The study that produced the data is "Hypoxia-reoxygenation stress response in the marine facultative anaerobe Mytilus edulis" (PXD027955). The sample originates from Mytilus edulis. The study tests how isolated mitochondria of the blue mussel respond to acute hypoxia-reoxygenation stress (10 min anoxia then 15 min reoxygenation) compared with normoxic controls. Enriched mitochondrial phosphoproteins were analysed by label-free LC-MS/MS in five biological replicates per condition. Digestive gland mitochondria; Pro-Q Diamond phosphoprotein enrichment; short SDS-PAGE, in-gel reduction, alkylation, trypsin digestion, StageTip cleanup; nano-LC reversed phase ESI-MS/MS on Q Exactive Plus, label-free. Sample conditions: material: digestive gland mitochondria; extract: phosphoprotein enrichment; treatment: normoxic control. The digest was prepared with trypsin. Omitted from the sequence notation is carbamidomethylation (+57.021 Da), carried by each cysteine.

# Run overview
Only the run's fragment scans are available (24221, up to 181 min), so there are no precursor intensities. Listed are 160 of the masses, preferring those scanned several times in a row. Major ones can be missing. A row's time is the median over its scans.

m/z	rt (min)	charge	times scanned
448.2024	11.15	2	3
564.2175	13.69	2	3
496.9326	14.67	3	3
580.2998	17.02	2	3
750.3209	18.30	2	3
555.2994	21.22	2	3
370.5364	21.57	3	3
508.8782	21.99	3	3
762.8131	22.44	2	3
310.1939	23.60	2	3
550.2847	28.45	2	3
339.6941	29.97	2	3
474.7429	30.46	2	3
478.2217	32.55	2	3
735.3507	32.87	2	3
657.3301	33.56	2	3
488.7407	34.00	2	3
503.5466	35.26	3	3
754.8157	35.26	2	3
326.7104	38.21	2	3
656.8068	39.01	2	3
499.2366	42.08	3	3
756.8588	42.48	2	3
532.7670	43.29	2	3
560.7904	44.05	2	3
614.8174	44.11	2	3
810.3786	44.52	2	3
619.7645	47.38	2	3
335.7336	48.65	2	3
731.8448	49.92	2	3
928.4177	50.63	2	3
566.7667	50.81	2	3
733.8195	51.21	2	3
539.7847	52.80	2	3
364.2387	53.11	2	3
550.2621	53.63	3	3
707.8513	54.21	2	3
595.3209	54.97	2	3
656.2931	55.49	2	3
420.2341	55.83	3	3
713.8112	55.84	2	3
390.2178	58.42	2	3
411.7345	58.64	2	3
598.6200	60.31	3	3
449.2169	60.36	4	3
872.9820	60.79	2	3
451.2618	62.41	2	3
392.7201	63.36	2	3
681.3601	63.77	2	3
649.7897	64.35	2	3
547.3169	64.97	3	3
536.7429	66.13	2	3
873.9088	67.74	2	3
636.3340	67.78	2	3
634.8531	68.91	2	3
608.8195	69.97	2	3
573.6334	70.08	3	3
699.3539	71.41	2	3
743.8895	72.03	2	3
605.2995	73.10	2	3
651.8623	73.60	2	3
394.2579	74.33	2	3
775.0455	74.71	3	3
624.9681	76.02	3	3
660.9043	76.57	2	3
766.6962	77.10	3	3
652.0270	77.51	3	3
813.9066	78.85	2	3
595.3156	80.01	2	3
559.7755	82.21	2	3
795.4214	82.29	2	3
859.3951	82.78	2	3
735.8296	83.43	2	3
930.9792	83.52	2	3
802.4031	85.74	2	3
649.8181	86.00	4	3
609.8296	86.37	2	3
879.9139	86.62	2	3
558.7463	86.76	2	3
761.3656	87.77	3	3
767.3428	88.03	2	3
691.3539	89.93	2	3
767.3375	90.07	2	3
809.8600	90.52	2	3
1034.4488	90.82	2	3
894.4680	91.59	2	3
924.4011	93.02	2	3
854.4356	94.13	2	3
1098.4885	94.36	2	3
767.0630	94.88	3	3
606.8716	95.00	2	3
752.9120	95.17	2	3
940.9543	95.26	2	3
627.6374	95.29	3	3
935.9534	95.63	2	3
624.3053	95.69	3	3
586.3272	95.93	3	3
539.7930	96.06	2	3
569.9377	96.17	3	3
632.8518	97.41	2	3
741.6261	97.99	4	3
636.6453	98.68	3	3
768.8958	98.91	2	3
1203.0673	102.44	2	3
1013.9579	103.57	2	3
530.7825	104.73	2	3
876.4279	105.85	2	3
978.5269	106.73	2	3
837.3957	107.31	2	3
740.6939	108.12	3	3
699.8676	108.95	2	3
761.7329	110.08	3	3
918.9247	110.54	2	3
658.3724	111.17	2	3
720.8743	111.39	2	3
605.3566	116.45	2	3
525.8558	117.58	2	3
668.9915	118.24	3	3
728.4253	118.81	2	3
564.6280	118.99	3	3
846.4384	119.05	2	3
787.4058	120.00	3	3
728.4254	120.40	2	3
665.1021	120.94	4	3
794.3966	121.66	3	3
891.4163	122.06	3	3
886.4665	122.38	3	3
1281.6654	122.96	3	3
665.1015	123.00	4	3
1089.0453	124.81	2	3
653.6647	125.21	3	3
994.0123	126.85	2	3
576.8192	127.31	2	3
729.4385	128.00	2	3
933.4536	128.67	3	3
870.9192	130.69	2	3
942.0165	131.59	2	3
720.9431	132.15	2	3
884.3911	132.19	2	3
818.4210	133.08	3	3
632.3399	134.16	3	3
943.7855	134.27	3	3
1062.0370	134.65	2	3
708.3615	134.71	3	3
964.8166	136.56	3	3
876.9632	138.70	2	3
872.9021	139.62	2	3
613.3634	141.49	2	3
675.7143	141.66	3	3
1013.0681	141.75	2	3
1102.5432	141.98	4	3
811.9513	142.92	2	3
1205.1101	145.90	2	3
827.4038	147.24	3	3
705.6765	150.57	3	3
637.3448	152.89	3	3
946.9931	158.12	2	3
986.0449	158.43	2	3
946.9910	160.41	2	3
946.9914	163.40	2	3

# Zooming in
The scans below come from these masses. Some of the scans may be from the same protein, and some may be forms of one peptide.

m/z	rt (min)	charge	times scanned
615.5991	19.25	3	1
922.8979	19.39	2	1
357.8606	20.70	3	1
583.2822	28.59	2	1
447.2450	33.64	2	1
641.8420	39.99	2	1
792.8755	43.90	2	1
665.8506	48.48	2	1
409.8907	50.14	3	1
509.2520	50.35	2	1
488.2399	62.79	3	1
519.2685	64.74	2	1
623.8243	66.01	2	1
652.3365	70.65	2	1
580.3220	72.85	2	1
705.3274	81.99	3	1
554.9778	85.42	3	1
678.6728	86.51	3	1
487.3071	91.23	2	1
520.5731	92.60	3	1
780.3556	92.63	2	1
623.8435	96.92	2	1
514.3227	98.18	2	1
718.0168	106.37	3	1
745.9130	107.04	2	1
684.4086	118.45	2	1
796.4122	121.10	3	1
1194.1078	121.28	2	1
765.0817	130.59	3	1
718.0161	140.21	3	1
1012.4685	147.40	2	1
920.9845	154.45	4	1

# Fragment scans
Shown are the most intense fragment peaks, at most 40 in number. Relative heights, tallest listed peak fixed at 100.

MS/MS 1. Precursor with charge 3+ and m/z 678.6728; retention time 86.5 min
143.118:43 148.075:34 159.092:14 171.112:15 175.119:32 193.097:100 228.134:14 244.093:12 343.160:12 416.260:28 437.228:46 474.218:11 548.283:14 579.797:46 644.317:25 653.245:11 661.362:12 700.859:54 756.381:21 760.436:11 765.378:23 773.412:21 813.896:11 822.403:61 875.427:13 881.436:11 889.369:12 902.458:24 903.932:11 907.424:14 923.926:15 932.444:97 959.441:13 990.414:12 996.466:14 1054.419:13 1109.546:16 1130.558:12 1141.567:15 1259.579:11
Assignment: GIGYNELEGLDEGRDQIR [fairly confident, 90%]
From: Cytosol aminopeptidase (MEDL_52627, A0A8S3U8W7)
Fragment ions: 932.444 = y_16^2+, 822.403 = y_14^2+, 700.859 = y_12^2+, 437.228 = y_7^2+, 579.797 = y_10^2+, 143.118 = a_2, 175.119 = y_1, 416.260 = y_3, 644.317 = y_11^2+, 765.378 = y_13^2+, 756.381 = y_13-H2O^2+, 171.112 = b_2, 1141.567 = y_10-NH3, 923.926 = y_16-NH3^2+, 228.134 = b_3, 244.093 = int NE, 813.896 = y_14-NH3^2+, 903.932 = y_15^2+

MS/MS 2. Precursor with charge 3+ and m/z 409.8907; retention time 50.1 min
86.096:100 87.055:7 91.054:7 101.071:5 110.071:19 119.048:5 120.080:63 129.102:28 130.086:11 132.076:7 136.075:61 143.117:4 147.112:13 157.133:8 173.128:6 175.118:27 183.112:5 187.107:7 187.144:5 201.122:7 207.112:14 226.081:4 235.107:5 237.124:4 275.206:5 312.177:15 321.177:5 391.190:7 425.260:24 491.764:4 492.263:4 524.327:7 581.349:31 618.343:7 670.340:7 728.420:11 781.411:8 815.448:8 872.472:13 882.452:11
Assignment: INQGSFGVLHR [confident, 99%]
From: von Willebrand factor A domain-containing protein 8 (MEDL_28533, A0A8S3S2G1)
Fragment ions: 86.096 = immonium L/I, 120.080 = immonium F, 581.349 = y_5, 175.118 = y_1, 425.260 = y_3, 110.071 = immonium H, 312.177 = y_2, 207.112 = int SF-CO, 872.472 = y_8, 728.420 = y_6, 815.448 = y_7, 524.327 = y_4, 87.055 = immonium N, 235.107 = int SF, 101.071 = immonium Q, 492.263 = y_9-H2O^2+ isotope, 491.764 = y_9-H2O^2+

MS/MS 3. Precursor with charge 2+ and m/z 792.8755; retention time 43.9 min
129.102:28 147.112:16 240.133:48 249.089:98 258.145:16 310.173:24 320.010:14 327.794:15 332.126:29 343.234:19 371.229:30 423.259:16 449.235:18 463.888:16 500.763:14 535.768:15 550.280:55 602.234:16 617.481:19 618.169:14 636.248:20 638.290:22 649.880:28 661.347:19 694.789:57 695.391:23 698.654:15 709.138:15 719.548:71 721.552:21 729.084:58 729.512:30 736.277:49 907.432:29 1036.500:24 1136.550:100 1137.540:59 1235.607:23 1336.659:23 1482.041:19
Assignment: M(ox)TTVTQEDITSNTK [confident, 99%]
From: Kinesin light chain (MEDL_11661, A0A8S3QPN7)
Fragment ions: 1136.550 = y_10, 249.089 = b_2, 550.280 = y_5, 332.126 = b_3-H2O, 907.432 = y_8, 129.102 = y_1-H2O, 1235.607 = y_11, 1336.659 = y_12, 449.235 = y_4, 147.112 = y_1

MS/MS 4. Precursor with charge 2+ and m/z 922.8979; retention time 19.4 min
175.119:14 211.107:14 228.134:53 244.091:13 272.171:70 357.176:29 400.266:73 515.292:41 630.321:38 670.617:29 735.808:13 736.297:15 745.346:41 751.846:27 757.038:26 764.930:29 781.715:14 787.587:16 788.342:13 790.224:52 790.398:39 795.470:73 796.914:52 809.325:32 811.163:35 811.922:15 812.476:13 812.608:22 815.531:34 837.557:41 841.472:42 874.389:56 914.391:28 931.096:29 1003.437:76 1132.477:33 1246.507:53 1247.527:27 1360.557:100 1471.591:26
Assignment: LNEQNNEEEDDDKPR [confident, 99%]
From: cAMP-dependent protein kinase type II regulatory subunit (MEDL_45752, A0A8S3THE1)
Fragment ions: 1360.557 = y_11, 1003.437 = y_8, 400.266 = y_3, 272.171 = y_2, 874.389 = y_7, 228.134 = b_2, 1246.507 = y_10, 745.346 = y_6, 515.292 = y_4, 630.321 = y_5, 1132.477 = y_9, 357.176 = b_3, 914.391 = precursor-NH3^2+, 1471.591 = y_12-NH3, 736.297 = y_12-NH3^2+, 175.119 = y_1, 211.107 = b_2-NH3, 735.808 = y_12-H2O^2+, 244.091 = int NE

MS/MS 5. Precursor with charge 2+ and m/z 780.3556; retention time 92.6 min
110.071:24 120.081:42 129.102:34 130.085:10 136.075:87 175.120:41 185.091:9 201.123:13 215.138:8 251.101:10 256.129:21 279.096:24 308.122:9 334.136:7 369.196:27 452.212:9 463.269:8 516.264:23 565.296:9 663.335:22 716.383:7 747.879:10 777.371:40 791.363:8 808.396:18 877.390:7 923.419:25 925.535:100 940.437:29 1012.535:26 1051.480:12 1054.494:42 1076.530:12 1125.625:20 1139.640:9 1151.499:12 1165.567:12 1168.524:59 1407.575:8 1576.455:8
Assignment: YDINNYNFFGHR [confident, 99%]
From: MTTP (MEDL_52423, A0A8S3U2B6)
Fragment ions: 136.075 = immonium Y, 1168.524 = y_9, 120.081 = immonium F, 1054.494 = y_8, 175.120 = y_1, 777.371 = y_6, 940.437 = y_7, 369.196 = y_3, 923.419 = y_7-NH3, 279.096 = b_2, 110.071 = immonium H, 516.264 = y_4, 663.335 = y_5, 1151.499 = y_9-NH3, 251.101 = a_2

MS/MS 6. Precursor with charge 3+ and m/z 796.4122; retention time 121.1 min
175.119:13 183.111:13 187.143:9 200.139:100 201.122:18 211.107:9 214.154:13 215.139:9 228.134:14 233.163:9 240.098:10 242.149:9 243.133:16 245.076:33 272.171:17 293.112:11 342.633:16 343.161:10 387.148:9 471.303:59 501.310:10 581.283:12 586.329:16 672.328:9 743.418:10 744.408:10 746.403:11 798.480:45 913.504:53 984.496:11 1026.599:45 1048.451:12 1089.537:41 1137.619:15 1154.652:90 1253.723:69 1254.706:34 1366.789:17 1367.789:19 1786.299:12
Assignment: NIDEYEEQLVQLDLVDAKPR [fairly confident, 90%]
From: cAMP-dependent protein kinase type II regulatory subunit (MEDL_45752, A0A8S3THE1)
Fragment ions: 200.139 = a_2, 1154.652 = y_10, 1253.723 = y_11, 471.303 = y_4, 913.504 = y_8, 798.480 = y_7, 1026.599 = y_9, 245.076 = int DE, 1367.789 = y_12 isotope, 1366.789 = y_12, 272.171 = y_2, 586.329 = y_5, 1137.619 = y_10-NH3, 228.134 = b_2, 175.119 = y_1, 214.154 = int QL-CO, 293.112 = int EY, 343.161 = b_3, 211.107 = b_2-NH3, 387.148 = int EEQ, 242.149 = int QL

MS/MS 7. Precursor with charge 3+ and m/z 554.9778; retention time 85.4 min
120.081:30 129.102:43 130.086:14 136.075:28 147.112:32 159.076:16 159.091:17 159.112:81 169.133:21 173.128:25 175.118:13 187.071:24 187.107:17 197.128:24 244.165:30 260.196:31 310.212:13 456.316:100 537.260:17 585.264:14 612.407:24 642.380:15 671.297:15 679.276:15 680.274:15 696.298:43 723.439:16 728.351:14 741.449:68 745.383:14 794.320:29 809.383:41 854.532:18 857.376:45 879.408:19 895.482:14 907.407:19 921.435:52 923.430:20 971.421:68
Assignment: KM(ox)YEQLIEGVPVLK [confident, 99%]
From: cAMP-dependent protein kinase type II regulatory subunit (MEDL_45752, A0A8S3THE1)
Fragment ions: 456.316 = y_4, 741.449 = y_7, 129.102 = y_1-H2O, 696.298 = b_5, 809.383 = b_6, 147.112 = y_1, 260.196 = y_2, 136.075 = immonium Y, 612.407 = y_6, 854.532 = y_8, 723.439 = y_7-H2O, 679.276 = b_5-NH3, 130.086 = y_1-NH3, 745.383 = b_6-CH4SO, 310.212 = int PVL

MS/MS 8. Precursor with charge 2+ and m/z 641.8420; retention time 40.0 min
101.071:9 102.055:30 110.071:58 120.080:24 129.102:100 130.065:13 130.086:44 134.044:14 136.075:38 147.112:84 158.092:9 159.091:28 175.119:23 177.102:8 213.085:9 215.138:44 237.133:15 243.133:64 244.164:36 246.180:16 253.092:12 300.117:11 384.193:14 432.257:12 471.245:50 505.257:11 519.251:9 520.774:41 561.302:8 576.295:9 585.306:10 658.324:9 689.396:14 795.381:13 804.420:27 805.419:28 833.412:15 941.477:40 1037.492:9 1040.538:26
Assignment: LEVHDKEWVK [confident, 99%]
From: AFG3 (MEDL_41288, A0A8S3TA38)
Fragment ions: 129.102 = y_1-H2O, 147.112 = y_1, 243.133 = b_2, 110.071 = immonium H, 471.245 = y_7^2+, 215.138 = a_2, 130.086 = y_1-NH3, 520.774 = y_8^2+, 941.477 = y_7, 102.055 = immonium E, 159.091 = immonium W, 805.419 = y_6 isotope, 804.420 = y_6, 1040.538 = y_8, 246.180 = y_2, 237.133 = int VH, 833.412 = b_7-H2O, 689.396 = y_5, 253.092 = int HD, 432.257 = y_3, 585.306 = y_9^2+, 519.251 = b_8^2+, 576.295 = y_9-H2O^2+, 1037.492 = b_8, 561.302 = y_4

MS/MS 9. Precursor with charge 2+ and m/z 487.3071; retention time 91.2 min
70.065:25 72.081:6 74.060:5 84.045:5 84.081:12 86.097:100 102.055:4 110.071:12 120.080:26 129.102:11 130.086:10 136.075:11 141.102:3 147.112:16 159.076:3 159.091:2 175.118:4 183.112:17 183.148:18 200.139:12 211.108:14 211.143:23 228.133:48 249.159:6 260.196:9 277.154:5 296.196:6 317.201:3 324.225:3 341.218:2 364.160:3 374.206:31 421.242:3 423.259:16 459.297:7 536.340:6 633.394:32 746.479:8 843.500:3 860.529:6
Assignment: LNLPIYIK [confident, 99%]
From: Cytosol aminopeptidase (MEDL_52627, A0A8S3U8W7)
Fragment ions: 86.097 = immonium L/I, 228.133 = b_2, 633.394 = y_5, 374.206 = int PIY, 70.065 = immonium P, 211.143 = int LP, 183.148 = int LP-CO, 147.112 = y_1, 423.259 = y_3, 211.108 = b_2-NH3, 84.081 = immonium K-NH3, 200.139 = a_2, 136.075 = immonium Y, 129.102 = y_1-H2O, 130.086 = y_1-NH3, 260.196 = y_2, 746.479 = y_6, 249.159 = int IY-CO, 536.340 = y_4, 860.529 = y_7, 277.154 = int IY, 317.201 = y_5^2+, 843.500 = y_7-NH3, 324.225 = int LPI, 421.242 = b_4-NH3, 341.218 = b_3

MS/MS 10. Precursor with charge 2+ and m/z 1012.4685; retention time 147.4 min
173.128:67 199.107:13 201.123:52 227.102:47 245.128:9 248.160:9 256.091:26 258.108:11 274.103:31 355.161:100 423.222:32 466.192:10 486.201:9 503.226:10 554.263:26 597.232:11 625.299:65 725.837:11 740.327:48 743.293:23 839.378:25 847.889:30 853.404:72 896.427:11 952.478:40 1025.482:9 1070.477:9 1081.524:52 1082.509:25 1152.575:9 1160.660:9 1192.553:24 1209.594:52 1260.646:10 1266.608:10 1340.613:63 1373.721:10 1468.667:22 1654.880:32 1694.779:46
Assignment: SLEPEQMQEVLDAMFEK [confident, 99%]
From: cAMP-dependent protein kinase type II regulatory subunit (MEDL_45752, A0A8S3THE1)
Fragment ions: 355.161 = int PEQ, 853.404 = y_7, 173.128 = a_2, 625.299 = y_5, 1340.613 = y_11, 1081.524 = y_9, 201.123 = b_2, 740.327 = y_6, 227.102 = int EP, 1694.779 = y_14, 952.478 = y_8, 423.222 = y_3, 847.889 = y_14^2+, 554.263 = y_4, 839.378 = y_14-NH3^2+, 1192.553 = y_10-NH3, 1468.667 = y_12, 199.107 = int EP-CO, 258.108 = int EQ, 725.837 = y_12-H2O^2+, 1266.608 = b_11-H2O, 486.201 = int PEQM

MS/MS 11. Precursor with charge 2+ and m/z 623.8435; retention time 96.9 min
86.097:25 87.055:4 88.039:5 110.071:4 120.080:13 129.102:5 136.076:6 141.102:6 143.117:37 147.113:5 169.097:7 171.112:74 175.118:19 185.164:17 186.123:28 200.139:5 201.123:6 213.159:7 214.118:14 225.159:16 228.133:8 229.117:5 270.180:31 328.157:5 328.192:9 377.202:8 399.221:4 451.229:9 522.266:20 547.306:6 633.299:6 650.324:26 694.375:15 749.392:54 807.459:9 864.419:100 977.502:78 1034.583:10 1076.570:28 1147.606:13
Assignment: VAVLDVQAFER [confident, 99%]
From: cAMP-dependent protein kinase type II regulatory subunit (MEDL_45752, A0A8S3THE1)
Fragment ions: 864.419 = y_7, 977.502 = y_8, 171.112 = b_2, 749.392 = y_6, 143.117 = a_2, 270.180 = b_3, 1076.570 = y_9, 650.324 = y_5, 86.097 = immonium L/I, 522.266 = y_4, 175.118 = y_1, 185.164 = int VL-CO, 120.080 = immonium F, 1147.606 = y_10, 451.229 = y_3, 228.133 = int VQ, 213.159 = int VL, 201.123 = int LD-CO, 633.299 = y_5-NH3, 200.139 = int VQ-CO, 229.117 = int LD, 88.039 = immonium D, 399.221 = int AVLD
Probably mixed in: NVNLIFAVTEK (2+, m/z 624.35): 147.113 = y_1, 214.118 = b_2, 377.202 = y_3, 547.306 = y_5, 694.375 = y_6, 807.459 = y_7, 1034.583 = y_9

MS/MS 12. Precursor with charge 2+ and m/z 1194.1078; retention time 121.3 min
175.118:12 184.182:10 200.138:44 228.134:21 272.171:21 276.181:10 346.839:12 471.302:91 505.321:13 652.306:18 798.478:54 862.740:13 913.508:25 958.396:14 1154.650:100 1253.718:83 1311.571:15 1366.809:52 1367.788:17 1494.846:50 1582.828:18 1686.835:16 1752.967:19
The same neutral mass as scan 6, at another charge and at about the same time. Shared peaks include that scan's y_1, y_2, y_4, y_7, y_8, y_10, y_11 and y_12.
Assignment: NIDEYEEQLVQLDLVDAKPR [confident, 99%]
From: cAMP-dependent protein kinase type II regulatory subunit (MEDL_45752, A0A8S3THE1)
Fragment ions: 1154.650 = y_10, 471.302 = y_4, 1253.718 = y_11, 798.478 = y_7, 1366.809 = y_12, 200.138 = a_2, 913.508 = y_8, 228.134 = b_2, 272.171 = y_2, 175.118 = y_1

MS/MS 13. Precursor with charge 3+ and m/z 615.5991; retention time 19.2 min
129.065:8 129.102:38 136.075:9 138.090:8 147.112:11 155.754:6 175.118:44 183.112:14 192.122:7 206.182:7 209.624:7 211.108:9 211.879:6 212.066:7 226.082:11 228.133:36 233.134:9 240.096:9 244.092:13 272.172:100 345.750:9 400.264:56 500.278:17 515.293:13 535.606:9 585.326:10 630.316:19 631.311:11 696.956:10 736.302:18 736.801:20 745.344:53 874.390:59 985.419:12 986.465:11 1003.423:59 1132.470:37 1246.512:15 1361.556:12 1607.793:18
The same neutral mass as scan 4, in a different charge state and at about the same time. Recurring here: scan 4's y_3, y_4, y_5, y_6, y_7, y_8, y_9 and y_10.
Assignment: LNEQNNEEEDDDKPR [confident, 99%]
From: cAMP-dependent protein kinase type II regulatory subunit (MEDL_45752, A0A8S3THE1)
Fragment ions: 272.172 = y_2, 874.390 = y_7, 1003.423 = y_8, 400.264 = y_3, 745.344 = y_6, 175.118 = y_1, 1132.470 = y_9, 228.133 = b_2, 736.801 = y_12-NH3^2+ isotope, 630.316 = y_5, 736.302 = y_12-NH3^2+, 1246.512 = y_10, 515.293 = y_4, 244.092 = int NE, 985.419 = y_8-H2O, 226.082 = int NE-H2O, 211.108 = b_2-NH3, 192.122 = y_3-NH3^2+

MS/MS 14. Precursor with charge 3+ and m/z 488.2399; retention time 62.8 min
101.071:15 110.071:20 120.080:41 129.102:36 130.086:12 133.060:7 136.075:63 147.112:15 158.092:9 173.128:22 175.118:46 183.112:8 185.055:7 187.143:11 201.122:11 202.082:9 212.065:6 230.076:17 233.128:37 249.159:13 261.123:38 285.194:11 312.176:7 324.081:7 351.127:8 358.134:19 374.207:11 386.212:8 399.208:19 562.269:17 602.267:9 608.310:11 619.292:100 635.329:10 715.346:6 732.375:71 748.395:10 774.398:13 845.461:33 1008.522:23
Assignment: NDQPYILGYSHR [confident, 99%]
From: C1q domain-containing protein (MEDL_33715, A0A8S3SJ05)
Fragment ions: 619.292 = y_5, 732.375 = y_6, 136.075 = immonium Y, 175.118 = y_1, 261.123 = int PY, 233.128 = int PY-CO, 845.461 = y_7, 1008.522 = y_8, 110.071 = immonium H, 358.134 = b_3, 399.208 = y_3, 230.076 = b_2, 562.269 = y_4, 101.071 = immonium Q, 374.207 = int PYI, 608.310 = y_10-H2O^2+, 158.092 = y_1-NH3, 602.267 = y_5-NH3, 202.082 = a_2, 312.176 = y_2, 212.065 = b_2-H2O, 715.346 = y_6-NH3

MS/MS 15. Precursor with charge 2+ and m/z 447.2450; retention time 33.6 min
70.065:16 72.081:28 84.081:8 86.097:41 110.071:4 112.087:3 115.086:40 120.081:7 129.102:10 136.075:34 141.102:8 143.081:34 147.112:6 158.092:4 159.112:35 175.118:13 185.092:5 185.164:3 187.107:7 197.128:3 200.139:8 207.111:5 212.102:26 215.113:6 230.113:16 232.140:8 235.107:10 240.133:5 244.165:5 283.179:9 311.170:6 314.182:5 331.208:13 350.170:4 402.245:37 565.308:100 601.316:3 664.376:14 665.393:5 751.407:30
Assignment: AASVYAVGR [confident, 99%]
From: cAMP-dependent protein kinase type II regulatory subunit (MEDL_45752, A0A8S3THE1)
Fragment ions: 565.308 = y_5, 115.086 = a_2, 402.245 = y_4, 159.112 = int SV-CO, 143.081 = b_2, 136.075 = immonium Y, 751.407 = y_7, 72.081 = immonium V, 212.102 = b_3-H2O, 230.113 = b_3, 664.376 = y_6, 331.208 = y_3, 175.118 = y_1, 235.107 = int YA, 232.140 = y_2, 187.107 = int SV, 215.113 = y_2-NH3, 311.170 = b_4-H2O, 314.182 = y_3-NH3, 207.111 = int YA-CO, 158.092 = y_1-NH3, 350.170 = int SVY, 112.087 = immonium R-NH3

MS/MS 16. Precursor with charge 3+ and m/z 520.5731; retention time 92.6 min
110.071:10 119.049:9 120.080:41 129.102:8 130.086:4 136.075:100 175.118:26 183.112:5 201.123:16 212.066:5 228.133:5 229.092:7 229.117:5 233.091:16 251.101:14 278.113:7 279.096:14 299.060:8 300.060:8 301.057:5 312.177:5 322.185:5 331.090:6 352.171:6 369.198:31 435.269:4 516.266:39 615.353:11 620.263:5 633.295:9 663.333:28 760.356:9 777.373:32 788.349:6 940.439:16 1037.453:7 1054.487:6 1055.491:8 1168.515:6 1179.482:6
The same neutral mass as scan 5, at another charge and at about the same time. The peaks in common include scan 5's y_1, y_3, y_4, y_5, y_6, y_7, y_8 and y_9.
Assignment: YDINNYNFFGHR [confident, 99%]
From: MTTP (MEDL_52423, A0A8S3U2B6)
Fragment ions: 136.075 = immonium Y, 120.080 = immonium F, 516.266 = y_4, 777.373 = y_6, 369.198 = y_3, 663.333 = y_5, 175.118 = y_1, 940.439 = y_7, 201.123 = int DI-CO, 251.101 = a_2, 279.096 = b_2, 110.071 = immonium H, 760.356 = y_6-NH3, 1055.491 = y_8 isotope, 229.092 = int NN, 278.113 = int NY, 1037.453 = y_8-NH3, 1054.487 = y_8, 1168.515 = y_9, 352.171 = y_3-NH3, 228.133 = int IN, 312.177 = y_2, 229.117 = int DI, 620.263 = b_5

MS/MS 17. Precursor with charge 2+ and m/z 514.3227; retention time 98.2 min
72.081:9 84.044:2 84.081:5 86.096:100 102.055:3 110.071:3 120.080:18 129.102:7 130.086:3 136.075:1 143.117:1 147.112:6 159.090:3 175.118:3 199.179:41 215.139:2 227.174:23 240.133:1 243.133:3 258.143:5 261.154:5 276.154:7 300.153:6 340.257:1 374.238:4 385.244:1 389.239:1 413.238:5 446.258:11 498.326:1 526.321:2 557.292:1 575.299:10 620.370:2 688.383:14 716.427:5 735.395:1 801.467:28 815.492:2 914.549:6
Assignment: ILLLEGIEK [confident, 99%]
From: von Willebrand factor A domain-containing protein 8 (MEDL_28533, A0A8S3S2G1)
Fragment ions: 86.096 = immonium L/I, 199.179 = a_2, 801.467 = y_7, 227.174 = b_2, 688.383 = y_6, 446.258 = y_4, 575.299 = y_5, 276.154 = y_2, 129.102 = y_1-H2O, 147.112 = y_1, 914.549 = y_8, 300.153 = int LEG, 258.143 = y_2-H2O, 413.238 = int LLEG, 84.081 = immonium K-NH3, 130.086 = y_1-NH3, 243.133 = int LE, 102.055 = immonium E, 84.044 = immonium E-H2O, 215.139 = int LE-CO, 340.257 = b_3, 557.292 = y_5-H2O, 389.239 = y_3

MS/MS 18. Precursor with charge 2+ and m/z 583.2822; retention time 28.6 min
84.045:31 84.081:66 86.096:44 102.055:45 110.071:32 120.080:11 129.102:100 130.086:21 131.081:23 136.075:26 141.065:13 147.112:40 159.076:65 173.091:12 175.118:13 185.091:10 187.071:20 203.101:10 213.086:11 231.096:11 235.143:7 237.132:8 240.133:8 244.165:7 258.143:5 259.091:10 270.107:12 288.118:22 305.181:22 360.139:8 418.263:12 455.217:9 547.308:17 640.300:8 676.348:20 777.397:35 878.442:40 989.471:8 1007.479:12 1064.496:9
Assignment: TGETTEELSAK [confident, 99%]
From: von Willebrand factor A domain-containing protein 8 (MEDL_28533, A0A8S3S2G1)
Fragment ions: 129.102 = y_1-H2O, 84.081 = immonium K-NH3, 159.076 = b_2, 102.055 = immonium E, 86.096 = immonium L/I, 878.442 = y_8, 147.112 = y_1, 777.397 = y_7, 84.045 = immonium E-H2O, 131.081 = a_2, 305.181 = y_3, 288.118 = b_3, 130.086 = y_1-NH3, 676.348 = y_6, 187.071 = int GE, 547.308 = y_5, 141.065 = b_2-H2O, 418.263 = y_4, 1007.479 = y_9, 270.107 = b_3-H2O, 231.096 = int ET, 213.086 = int ET-H2O, 185.091 = int TT-H2O, 259.091 = int EE, 203.101 = int TT, 1064.496 = y_10, 989.471 = y_9-H2O, 360.139 = int TEE

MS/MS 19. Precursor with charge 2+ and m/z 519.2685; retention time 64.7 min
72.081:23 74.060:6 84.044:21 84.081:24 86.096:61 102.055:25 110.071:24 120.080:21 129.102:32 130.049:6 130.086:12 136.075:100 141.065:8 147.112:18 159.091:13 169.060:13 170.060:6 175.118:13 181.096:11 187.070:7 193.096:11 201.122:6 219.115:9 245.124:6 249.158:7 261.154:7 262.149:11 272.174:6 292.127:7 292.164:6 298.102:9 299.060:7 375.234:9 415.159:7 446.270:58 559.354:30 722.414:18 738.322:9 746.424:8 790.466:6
Assignment: EGEYIALSR [confident, 99%]
From: von Willebrand factor A domain-containing protein 8 (MEDL_28533, A0A8S3S2G1)
Fragment ions: 136.075 = immonium Y, 86.096 = immonium L/I, 446.270 = y_4, 559.354 = y_5, 102.055 = a_1, 84.044 = immonium E-H2O, 722.414 = y_6, 169.060 = b_2-H2O, 175.118 = y_1, 262.149 = y_2, 375.234 = y_3, 298.102 = b_3-H2O, 187.070 = b_2, 245.124 = y_2-NH3, 201.122 = int LS

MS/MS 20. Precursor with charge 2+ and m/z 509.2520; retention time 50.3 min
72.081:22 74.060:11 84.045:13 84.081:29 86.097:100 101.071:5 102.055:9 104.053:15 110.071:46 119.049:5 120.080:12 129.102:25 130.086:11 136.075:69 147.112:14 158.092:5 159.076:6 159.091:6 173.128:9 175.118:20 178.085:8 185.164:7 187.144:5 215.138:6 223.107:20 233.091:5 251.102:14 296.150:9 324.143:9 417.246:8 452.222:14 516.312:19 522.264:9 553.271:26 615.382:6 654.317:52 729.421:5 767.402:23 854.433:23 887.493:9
Assignment: YSITTGGYR [confident, 99%]
From: EGF-like domain-containing protein (MEDL_34509, A0A8S3SRW5)
Fragment ions: 86.097 = immonium L/I, 136.075 = immonium Y, 654.317 = y_6, 553.271 = y_5, 767.402 = y_7, 854.433 = y_8, 175.118 = y_1, 223.107 = a_2, 251.102 = b_2, 452.222 = y_4, 74.060 = immonium T, 215.138 = int IT, 159.076 = int TG, 158.092 = y_1-NH3, 187.144 = int IT-CO, 233.091 = b_2-H2O

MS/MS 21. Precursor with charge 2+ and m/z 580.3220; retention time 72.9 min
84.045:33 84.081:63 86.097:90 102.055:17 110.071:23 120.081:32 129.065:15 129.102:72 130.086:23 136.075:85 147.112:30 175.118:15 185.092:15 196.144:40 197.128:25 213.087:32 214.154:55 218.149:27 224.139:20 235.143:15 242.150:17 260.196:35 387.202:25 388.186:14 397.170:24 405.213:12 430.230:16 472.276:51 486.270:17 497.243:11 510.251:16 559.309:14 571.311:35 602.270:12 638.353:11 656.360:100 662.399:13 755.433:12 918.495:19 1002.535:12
Assignment: QIYVPSPDIK [confident, 99%]
From: AFG3 (MEDL_41288, A0A8S3TA38)
Fragment ions: 656.360 = y_6, 86.097 = immonium L/I, 136.075 = immonium Y, 129.102 = y_1-H2O, 84.081 = immonium K-NH3, 214.154 = a_2, 472.276 = y_4, 571.311 = precursor-H2O^2+, 260.196 = y_2, 84.045 = immonium Q-NH3, 213.087 = int PD, 147.112 = y_1, 387.202 = b_3-H2O, 197.128 = int VP, 397.170 = int PSPD, 130.086 = y_1-NH3, 224.139 = b_2-H2O, 918.495 = y_8, 486.270 = b_4-H2O, 242.150 = b_2, 185.092 = int PS, 559.309 = y_5, 388.186 = b_3-NH3, 405.213 = b_3, 755.433 = y_7, 638.353 = y_6-H2O

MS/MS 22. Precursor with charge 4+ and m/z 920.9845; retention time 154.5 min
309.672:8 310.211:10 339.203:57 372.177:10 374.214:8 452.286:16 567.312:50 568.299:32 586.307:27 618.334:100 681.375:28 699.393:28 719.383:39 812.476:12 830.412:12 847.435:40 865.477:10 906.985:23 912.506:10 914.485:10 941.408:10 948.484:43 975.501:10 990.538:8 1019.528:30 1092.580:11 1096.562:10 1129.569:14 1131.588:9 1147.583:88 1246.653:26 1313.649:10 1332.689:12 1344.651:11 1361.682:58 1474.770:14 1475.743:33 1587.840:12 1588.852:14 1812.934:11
Assignment: LTIEEILTNTDSYYIVPQLIDVGAATQTPFAQR [fairly confident, 90%]
From: MTTP (MEDL_52423, A0A8S3U2B6)
Fragment ions: 618.334 = y_5, 1147.583 = y_11, 1361.682 = y_13, 339.203 = int PQL, 567.312 = int PQLID, 948.484 = y_8, 847.435 = y_7, 719.383 = y_6, 1475.743 = b_13-H2O, 568.299 = b_5-H2O, 1019.528 = y_9, 681.375 = b_6-H2O, 699.393 = b_6, 586.307 = b_5, 1246.653 = y_12, 906.985 = y_17^2+, 452.286 = int PQLI, 1588.852 = y_15 isotope, 1474.770 = y_14, 1129.569 = y_11-H2O, 1587.840 = y_15, 830.412 = y_7-NH3, 812.476 = b_7, 1344.651 = y_13-NH3, 372.177 = int IEE, 1313.649 = b_12-NH3, 310.211 = b_3-H2O, 374.214 = y_3, 309.672 = y_5^2+

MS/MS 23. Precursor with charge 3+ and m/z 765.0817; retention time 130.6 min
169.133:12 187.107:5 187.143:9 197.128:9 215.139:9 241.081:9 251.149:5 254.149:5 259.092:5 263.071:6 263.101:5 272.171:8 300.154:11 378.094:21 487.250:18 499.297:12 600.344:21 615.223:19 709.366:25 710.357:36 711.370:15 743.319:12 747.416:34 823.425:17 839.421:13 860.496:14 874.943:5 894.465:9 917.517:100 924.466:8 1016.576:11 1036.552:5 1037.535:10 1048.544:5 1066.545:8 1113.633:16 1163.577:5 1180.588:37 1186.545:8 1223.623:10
Assignment: GSSDIIHIATANPVGLFTLNPR [confident, 99%]
From: von Willebrand factor A domain-containing protein 8 (MEDL_28533, A0A8S3S2G1)
Fragment ions: 917.517 = y_8, 1180.588 = b_12, 710.357 = b_7, 747.416 = y_6, 600.344 = y_5, 823.425 = b_8, 1113.633 = y_10, 860.496 = y_7, 499.297 = y_4, 169.133 = int PV-CO, 1016.576 = y_9, 197.128 = int PV, 215.139 = int TL, 187.143 = int TL-CO, 894.465 = b_9, 1066.545 = b_11, 272.171 = y_2, 1163.577 = b_12-NH3, 254.149 = int PVG, 1048.544 = b_11-H2O, 251.149 = int IH

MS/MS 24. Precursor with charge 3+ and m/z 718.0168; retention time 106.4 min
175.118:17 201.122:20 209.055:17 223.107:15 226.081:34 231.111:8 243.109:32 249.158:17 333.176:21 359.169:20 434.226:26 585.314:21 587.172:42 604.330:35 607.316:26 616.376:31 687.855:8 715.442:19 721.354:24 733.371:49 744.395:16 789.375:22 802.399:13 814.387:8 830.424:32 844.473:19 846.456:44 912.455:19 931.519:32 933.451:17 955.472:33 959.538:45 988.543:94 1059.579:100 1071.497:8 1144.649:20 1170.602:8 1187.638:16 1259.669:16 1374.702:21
Assignment: NQSYGDLDDGKLIEGLTGEK [confident, 99%]
From: von Willebrand factor A domain-containing protein 8 (MEDL_28533, A0A8S3S2G1)
Fragment ions: 733.371 = y_7, 959.538 = y_9, 846.456 = y_8, 604.330 = y_6, 226.081 = b_2-NH3, 955.472 = y_18^2+, 830.424 = y_16^2+, 243.109 = b_2, 434.226 = y_4, 333.176 = y_3, 1374.702 = y_13, 1144.649 = y_11, 1259.669 = y_12, 744.395 = y_14^2+, 687.855 = y_13^2+

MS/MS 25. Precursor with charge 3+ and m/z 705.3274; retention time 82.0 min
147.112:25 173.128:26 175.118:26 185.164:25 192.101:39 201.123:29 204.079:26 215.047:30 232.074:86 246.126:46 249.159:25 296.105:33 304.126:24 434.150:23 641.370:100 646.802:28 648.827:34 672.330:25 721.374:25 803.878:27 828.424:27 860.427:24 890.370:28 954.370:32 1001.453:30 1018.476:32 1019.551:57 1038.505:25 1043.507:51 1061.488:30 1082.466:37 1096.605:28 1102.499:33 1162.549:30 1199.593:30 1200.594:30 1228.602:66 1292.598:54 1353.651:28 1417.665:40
Assignment: ACYLSLNPLKEESM(ox)EGEK [fairly confident, 90%]
From: ACTR1 (MEDL_5321, A0A8S3Q404)
Fragment ions: 232.074 = b_2, 1228.602 = y_11-CH4SO, 1292.598 = y_11, 1082.466 = y_9, 954.370 = y_8, 646.802 = y_11^2+, 890.370 = y_8-CH4SO, 828.424 = y_15-CH4SO^2+, 803.878 = y_14^2+, 204.079 = a_2, 147.112 = y_1, 860.427 = y_15^2+

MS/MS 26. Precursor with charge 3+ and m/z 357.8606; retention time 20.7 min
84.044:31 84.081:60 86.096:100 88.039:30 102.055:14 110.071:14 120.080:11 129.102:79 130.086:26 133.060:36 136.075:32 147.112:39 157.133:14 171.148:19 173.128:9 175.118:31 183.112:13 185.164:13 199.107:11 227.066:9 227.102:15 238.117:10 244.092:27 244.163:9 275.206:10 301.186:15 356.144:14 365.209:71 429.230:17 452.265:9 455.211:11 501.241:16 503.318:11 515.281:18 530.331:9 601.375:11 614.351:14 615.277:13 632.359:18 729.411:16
Assignment: DQVPEEVKK [confident, 99%]
From: von Willebrand factor A domain-containing protein 8 (MEDL_28533, A0A8S3S2G1)
Fragment ions: 129.102 = y_1-H2O, 365.209 = y_6^2+, 84.081 = immonium K-NH3, 147.112 = y_1, 84.044 = immonium E-H2O, 88.039 = a_1, 244.092 = b_2, 130.086 = y_1-NH3, 632.359 = y_5, 729.411 = y_6, 356.144 = int PEE, 102.055 = immonium E, 614.351 = y_5-H2O, 503.318 = y_4, 455.211 = int VPEE, 275.206 = y_2, 227.066 = b_2-NH3

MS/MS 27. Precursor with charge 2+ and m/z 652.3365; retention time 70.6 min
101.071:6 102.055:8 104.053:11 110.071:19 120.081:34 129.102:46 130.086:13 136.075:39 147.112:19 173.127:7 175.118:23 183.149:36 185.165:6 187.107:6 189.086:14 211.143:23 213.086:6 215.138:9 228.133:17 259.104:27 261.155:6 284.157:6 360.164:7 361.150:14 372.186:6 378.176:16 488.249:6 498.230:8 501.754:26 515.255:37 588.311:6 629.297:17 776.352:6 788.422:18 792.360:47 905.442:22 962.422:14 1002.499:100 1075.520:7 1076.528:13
Assignment: TSIPLYNPENR [confident, 99%]
From: von Willebrand factor A domain-containing protein 8 (MEDL_28533, A0A8S3S2G1)
Fragment ions: 1002.499 = y_8, 792.360 = y_6, 136.075 = immonium Y, 515.255 = y_4, 183.149 = int IP-CO, 501.754 = y_8^2+, 211.143 = int IP, 175.118 = y_1, 905.442 = y_7, 629.297 = y_5, 189.086 = b_2, 498.230 = y_4-NH3, 102.055 = immonium E, 488.249 = int PLYN, 284.157 = b_3-H2O

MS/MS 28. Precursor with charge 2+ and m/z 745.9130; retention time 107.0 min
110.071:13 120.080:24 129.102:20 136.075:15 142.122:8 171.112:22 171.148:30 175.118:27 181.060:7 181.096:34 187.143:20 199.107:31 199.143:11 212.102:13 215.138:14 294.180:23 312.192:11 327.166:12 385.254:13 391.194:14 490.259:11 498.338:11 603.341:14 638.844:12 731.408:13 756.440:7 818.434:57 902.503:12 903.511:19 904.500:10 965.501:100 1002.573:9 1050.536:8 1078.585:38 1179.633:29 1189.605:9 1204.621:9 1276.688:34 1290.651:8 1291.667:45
Assignment: LTPTIFSQIVSER [confident, 99%]
From: Cytosol aminopeptidase (MEDL_52627, A0A8S3U8W7)
Fragment ions: 965.501 = y_8, 818.434 = y_7, 1078.585 = y_9, 181.096 = int TP-H2O, 1276.688 = y_11, 199.107 = int TP, 1179.633 = y_10, 175.118 = y_1, 120.080 = immonium F, 294.180 = b_3-H2O, 171.112 = int TP-CO, 187.143 = a_2, 215.138 = b_2, 391.194 = y_3, 603.341 = y_5, 731.408 = y_6, 638.844 = y_11^2+, 312.192 = b_3, 490.259 = y_4

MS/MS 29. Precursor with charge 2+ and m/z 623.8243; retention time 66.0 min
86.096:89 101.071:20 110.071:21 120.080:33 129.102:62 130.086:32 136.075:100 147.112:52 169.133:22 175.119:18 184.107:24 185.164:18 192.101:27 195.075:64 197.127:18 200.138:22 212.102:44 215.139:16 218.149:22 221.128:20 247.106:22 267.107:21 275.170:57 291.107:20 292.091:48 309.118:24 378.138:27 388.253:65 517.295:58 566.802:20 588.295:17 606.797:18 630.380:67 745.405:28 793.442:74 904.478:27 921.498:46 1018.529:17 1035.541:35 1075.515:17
Assignment: NPNQYLELGAK [confident, 99%]
From: AFG3 (MEDL_41288, A0A8S3TA38)
Fragment ions: 136.075 = immonium Y, 86.096 = immonium L/I, 793.442 = y_7, 630.380 = y_6, 388.253 = y_4, 195.075 = b_2-NH3, 129.102 = y_1-H2O, 517.295 = y_5, 275.170 = y_3, 147.112 = y_1, 921.498 = y_8, 212.102 = b_2, 1035.541 = y_9, 130.086 = y_1-NH3, 904.478 = y_8-NH3, 309.118 = b_3-NH3, 184.107 = a_2, 218.149 = y_2, 200.138 = y_2-H2O, 101.071 = immonium Q, 566.802 = y_10^2+

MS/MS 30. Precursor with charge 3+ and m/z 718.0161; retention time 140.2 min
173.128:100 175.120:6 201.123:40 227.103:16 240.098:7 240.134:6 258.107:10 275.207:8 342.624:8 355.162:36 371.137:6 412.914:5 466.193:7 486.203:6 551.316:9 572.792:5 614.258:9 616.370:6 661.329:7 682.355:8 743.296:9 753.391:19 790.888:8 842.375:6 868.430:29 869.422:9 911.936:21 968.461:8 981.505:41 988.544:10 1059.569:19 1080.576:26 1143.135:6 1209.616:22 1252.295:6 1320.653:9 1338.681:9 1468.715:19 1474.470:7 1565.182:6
Compared with scan 10, the neutral mass is about 128.10 Da heavier. The peaks in common include that scan's b_2. Shifted by that mass: scan 10's y_3 to 551.316 (y_4 here), y_4 to 682.355 (y_5 here), y_5 to 753.391 (y_6 here), y_6 to 868.430 (y_7 here), y_7 to 981.505 (y_8 here).
Assignment: SLEPEQMQEVLDAMFEKK [confident, 99%]
From: cAMP-dependent protein kinase type II regulatory subunit (MEDL_45752, A0A8S3THE1)
Fragment ions: 173.128 = a_2, 981.505 = y_8, 201.123 = b_2, 355.162 = int PEQ, 868.430 = y_7, 1080.576 = y_9, 1209.616 = y_10, 911.936 = y_15^2+, 753.391 = y_6, 1468.715 = y_12, 227.103 = int EP, 258.107 = int EQ, 551.316 = y_4, 1320.653 = y_11-NH3, 614.258 = int PEQMQ, 275.207 = y_2, 682.355 = y_5, 240.098 = int EQ-H2O, 486.203 = int PEQM

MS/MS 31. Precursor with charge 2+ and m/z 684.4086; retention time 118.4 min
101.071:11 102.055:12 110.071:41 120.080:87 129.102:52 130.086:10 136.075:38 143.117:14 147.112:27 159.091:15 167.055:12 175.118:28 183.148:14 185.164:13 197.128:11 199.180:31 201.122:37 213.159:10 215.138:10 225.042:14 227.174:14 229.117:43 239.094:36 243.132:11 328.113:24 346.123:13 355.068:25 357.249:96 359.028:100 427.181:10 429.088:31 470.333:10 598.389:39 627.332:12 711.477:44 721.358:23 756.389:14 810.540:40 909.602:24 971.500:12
Assignment: IDETVVLGALPLK [confident, 99%]
From: Phosphatidylglycerophosphatase and protein-tyrosine phosphatase 1 (MEDL_11023, A0A8S3QMR4)
Fragment ions: 357.249 = y_3, 129.102 = y_1-H2O, 711.477 = y_7, 229.117 = b_2, 810.540 = y_8, 598.389 = y_6, 201.122 = a_2, 147.112 = y_1, 328.113 = int DET-H2O, 909.602 = y_9, 346.123 = int DET, 102.055 = immonium E, 130.086 = y_1-NH3, 470.333 = y_4

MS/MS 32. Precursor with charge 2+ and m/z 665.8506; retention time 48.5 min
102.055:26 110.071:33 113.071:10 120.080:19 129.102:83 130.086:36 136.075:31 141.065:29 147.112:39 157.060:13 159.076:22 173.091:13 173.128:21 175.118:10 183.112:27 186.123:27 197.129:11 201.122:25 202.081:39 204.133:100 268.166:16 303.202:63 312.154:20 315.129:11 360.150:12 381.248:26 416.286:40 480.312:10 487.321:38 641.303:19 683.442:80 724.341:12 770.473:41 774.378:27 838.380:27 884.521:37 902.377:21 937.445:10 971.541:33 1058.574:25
Assignment: GTNSSNSPVALVGK [confident, 99%]
From: Cytosol aminopeptidase (MEDL_52627, A0A8S3U8W7)
Fragment ions: 204.133 = y_2, 129.102 = y_1-H2O, 683.442 = y_7, 303.202 = y_3, 770.473 = y_8, 416.286 = y_4, 147.112 = y_1, 202.081 = int NS, 487.321 = y_5, 884.521 = y_9, 130.086 = y_1-NH3, 971.541 = y_10, 141.065 = b_2-H2O, 186.123 = y_2-H2O, 381.248 = int PVAL, 1058.574 = y_11, 159.076 = b_2, 268.166 = int PVA, 360.150 = b_4, 197.129 = int PV

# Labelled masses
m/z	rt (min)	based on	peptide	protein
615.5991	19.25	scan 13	LNEQNNEEEDDDKPR	cAMP-dependent protein kinase type II regulatory subunit (A0A8S3THE1)
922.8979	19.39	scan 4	LNEQNNEEEDDDKPR	cAMP-dependent protein kinase type II regulatory subunit (A0A8S3THE1)
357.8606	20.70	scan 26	DQVPEEVKK	von Willebrand factor A domain-containing protein 8 (A0A8S3S2G1)
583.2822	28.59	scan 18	TGETTEELSAK	von Willebrand factor A domain-containing protein 8 (A0A8S3S2G1)
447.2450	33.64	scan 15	AASVYAVGR	cAMP-dependent protein kinase type II regulatory subunit (A0A8S3THE1)
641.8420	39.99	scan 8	LEVHDKEWVK	AFG3 (A0A8S3TA38)
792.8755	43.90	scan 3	M(ox)TTVTQEDITSNTK	Kinesin light chain (A0A8S3QPN7)
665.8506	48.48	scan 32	GTNSSNSPVALVGK	Cytosol aminopeptidase (A0A8S3U8W7)
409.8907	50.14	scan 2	INQGSFGVLHR	von Willebrand factor A domain-containing protein 8 (A0A8S3S2G1)
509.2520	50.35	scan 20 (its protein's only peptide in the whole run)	YSITTGGYR	EGF-like domain-containing protein (A0A8S3SRW5) (rests on one peptide)
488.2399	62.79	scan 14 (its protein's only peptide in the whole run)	NDQPYILGYSHR	C1q domain-containing protein (A0A8S3SJ05) (rests on one peptide)
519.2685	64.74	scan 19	EGEYIALSR	von Willebrand factor A domain-containing protein 8 (A0A8S3S2G1)
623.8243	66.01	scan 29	NPNQYLELGAK	AFG3 (A0A8S3TA38)
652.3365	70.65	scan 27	TSIPLYNPENR	von Willebrand factor A domain-containing protein 8 (A0A8S3S2G1)
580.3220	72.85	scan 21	QIYVPSPDIK	AFG3 (A0A8S3TA38)
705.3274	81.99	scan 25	ACYLSLNPLKEESM(ox)EGEK	ACTR1 (A0A8S3Q404)
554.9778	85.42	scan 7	KM(ox)YEQLIEGVPVLK	cAMP-dependent protein kinase type II regulatory subunit (A0A8S3THE1)
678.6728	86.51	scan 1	GIGYNELEGLDEGRDQIR	Cytosol aminopeptidase (A0A8S3U8W7)
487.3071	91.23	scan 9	LNLPIYIK	Cytosol aminopeptidase (A0A8S3U8W7)
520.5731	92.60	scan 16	YDINNYNFFGHR	MTTP (A0A8S3U2B6)
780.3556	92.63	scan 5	YDINNYNFFGHR	MTTP (A0A8S3U2B6)
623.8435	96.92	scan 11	VAVLDVQAFER	cAMP-dependent protein kinase type II regulatory subunit (A0A8S3THE1)
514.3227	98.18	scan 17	ILLLEGIEK	von Willebrand factor A domain-containing protein 8 (A0A8S3S2G1)
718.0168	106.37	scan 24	NQSYGDLDDGKLIEGLTGEK	von Willebrand factor A domain-containing protein 8 (A0A8S3S2G1)
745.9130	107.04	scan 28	LTPTIFSQIVSER	Cytosol aminopeptidase (A0A8S3U8W7)
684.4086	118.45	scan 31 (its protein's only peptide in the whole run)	IDETVVLGALPLK	Phosphatidylglycerophosphatase and protein-tyrosine phosphatase 1 (A0A8S3QMR4) (rests on one peptide)
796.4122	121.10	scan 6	NIDEYEEQLVQLDLVDAKPR	cAMP-dependent protein kinase type II regulatory subunit (A0A8S3THE1)
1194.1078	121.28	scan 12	NIDEYEEQLVQLDLVDAKPR	cAMP-dependent protein kinase type II regulatory subunit (A0A8S3THE1)
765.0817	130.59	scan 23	GSSDIIHIATANPVGLFTLNPR	von Willebrand factor A domain-containing protein 8 (A0A8S3S2G1)
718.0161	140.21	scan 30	SLEPEQMQEVLDAMFEKK	cAMP-dependent protein kinase type II regulatory subunit (A0A8S3THE1)
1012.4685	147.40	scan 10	SLEPEQMQEVLDAMFEK	cAMP-dependent protein kinase type II regulatory subunit (A0A8S3THE1)
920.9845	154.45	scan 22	LTIEEILTNTDSYYIVPQLIDVGAATQTPFAQR	MTTP (A0A8S3U2B6)

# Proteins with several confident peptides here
- Scans 1, 9, 28 and 32: 4 peptides of Cytosol aminopeptidase (MEDL_52627, A0A8S3U8W7). These scans cover residues 104-121, 217-229, 274-287 and 327-334 of its 477 residues.
- Scans 2, 17, 18, 19, 23, 24, 26 and 27: 8 peptides of von Willebrand factor A domain-containing protein 8 (MEDL_28533, A0A8S3S2G1). These scans cover residues 115-123, 157-165, 497-507, 535-545, 711-721, 1007-1028, 1479-1487 and 1547-1566 of its 1779 residues.
- Scans 4, 6, 7, 10, 11, 12, 13, 15 and 30: 7 peptides of cAMP-dependent protein kinase type II regulatory subunit (MEDL_45752, A0A8S3THE1). These scans cover residues 39-53, 122-139, 226-239, 320-328, 331-341 and 353-372 of its 372 residues.
- Scans 5, 16 and 22: 2 peptides of MTTP (MEDL_52423, A0A8S3U2B6). These scans cover residues 40-72 and 303-314 of its 573 residues.
- Scans 8, 21 and 29: 3 peptides of AFG3 (MEDL_41288, A0A8S3TA38). These scans cover residues 1434-1443, 1575-1585 and 1718-1727 of its 1880 residues.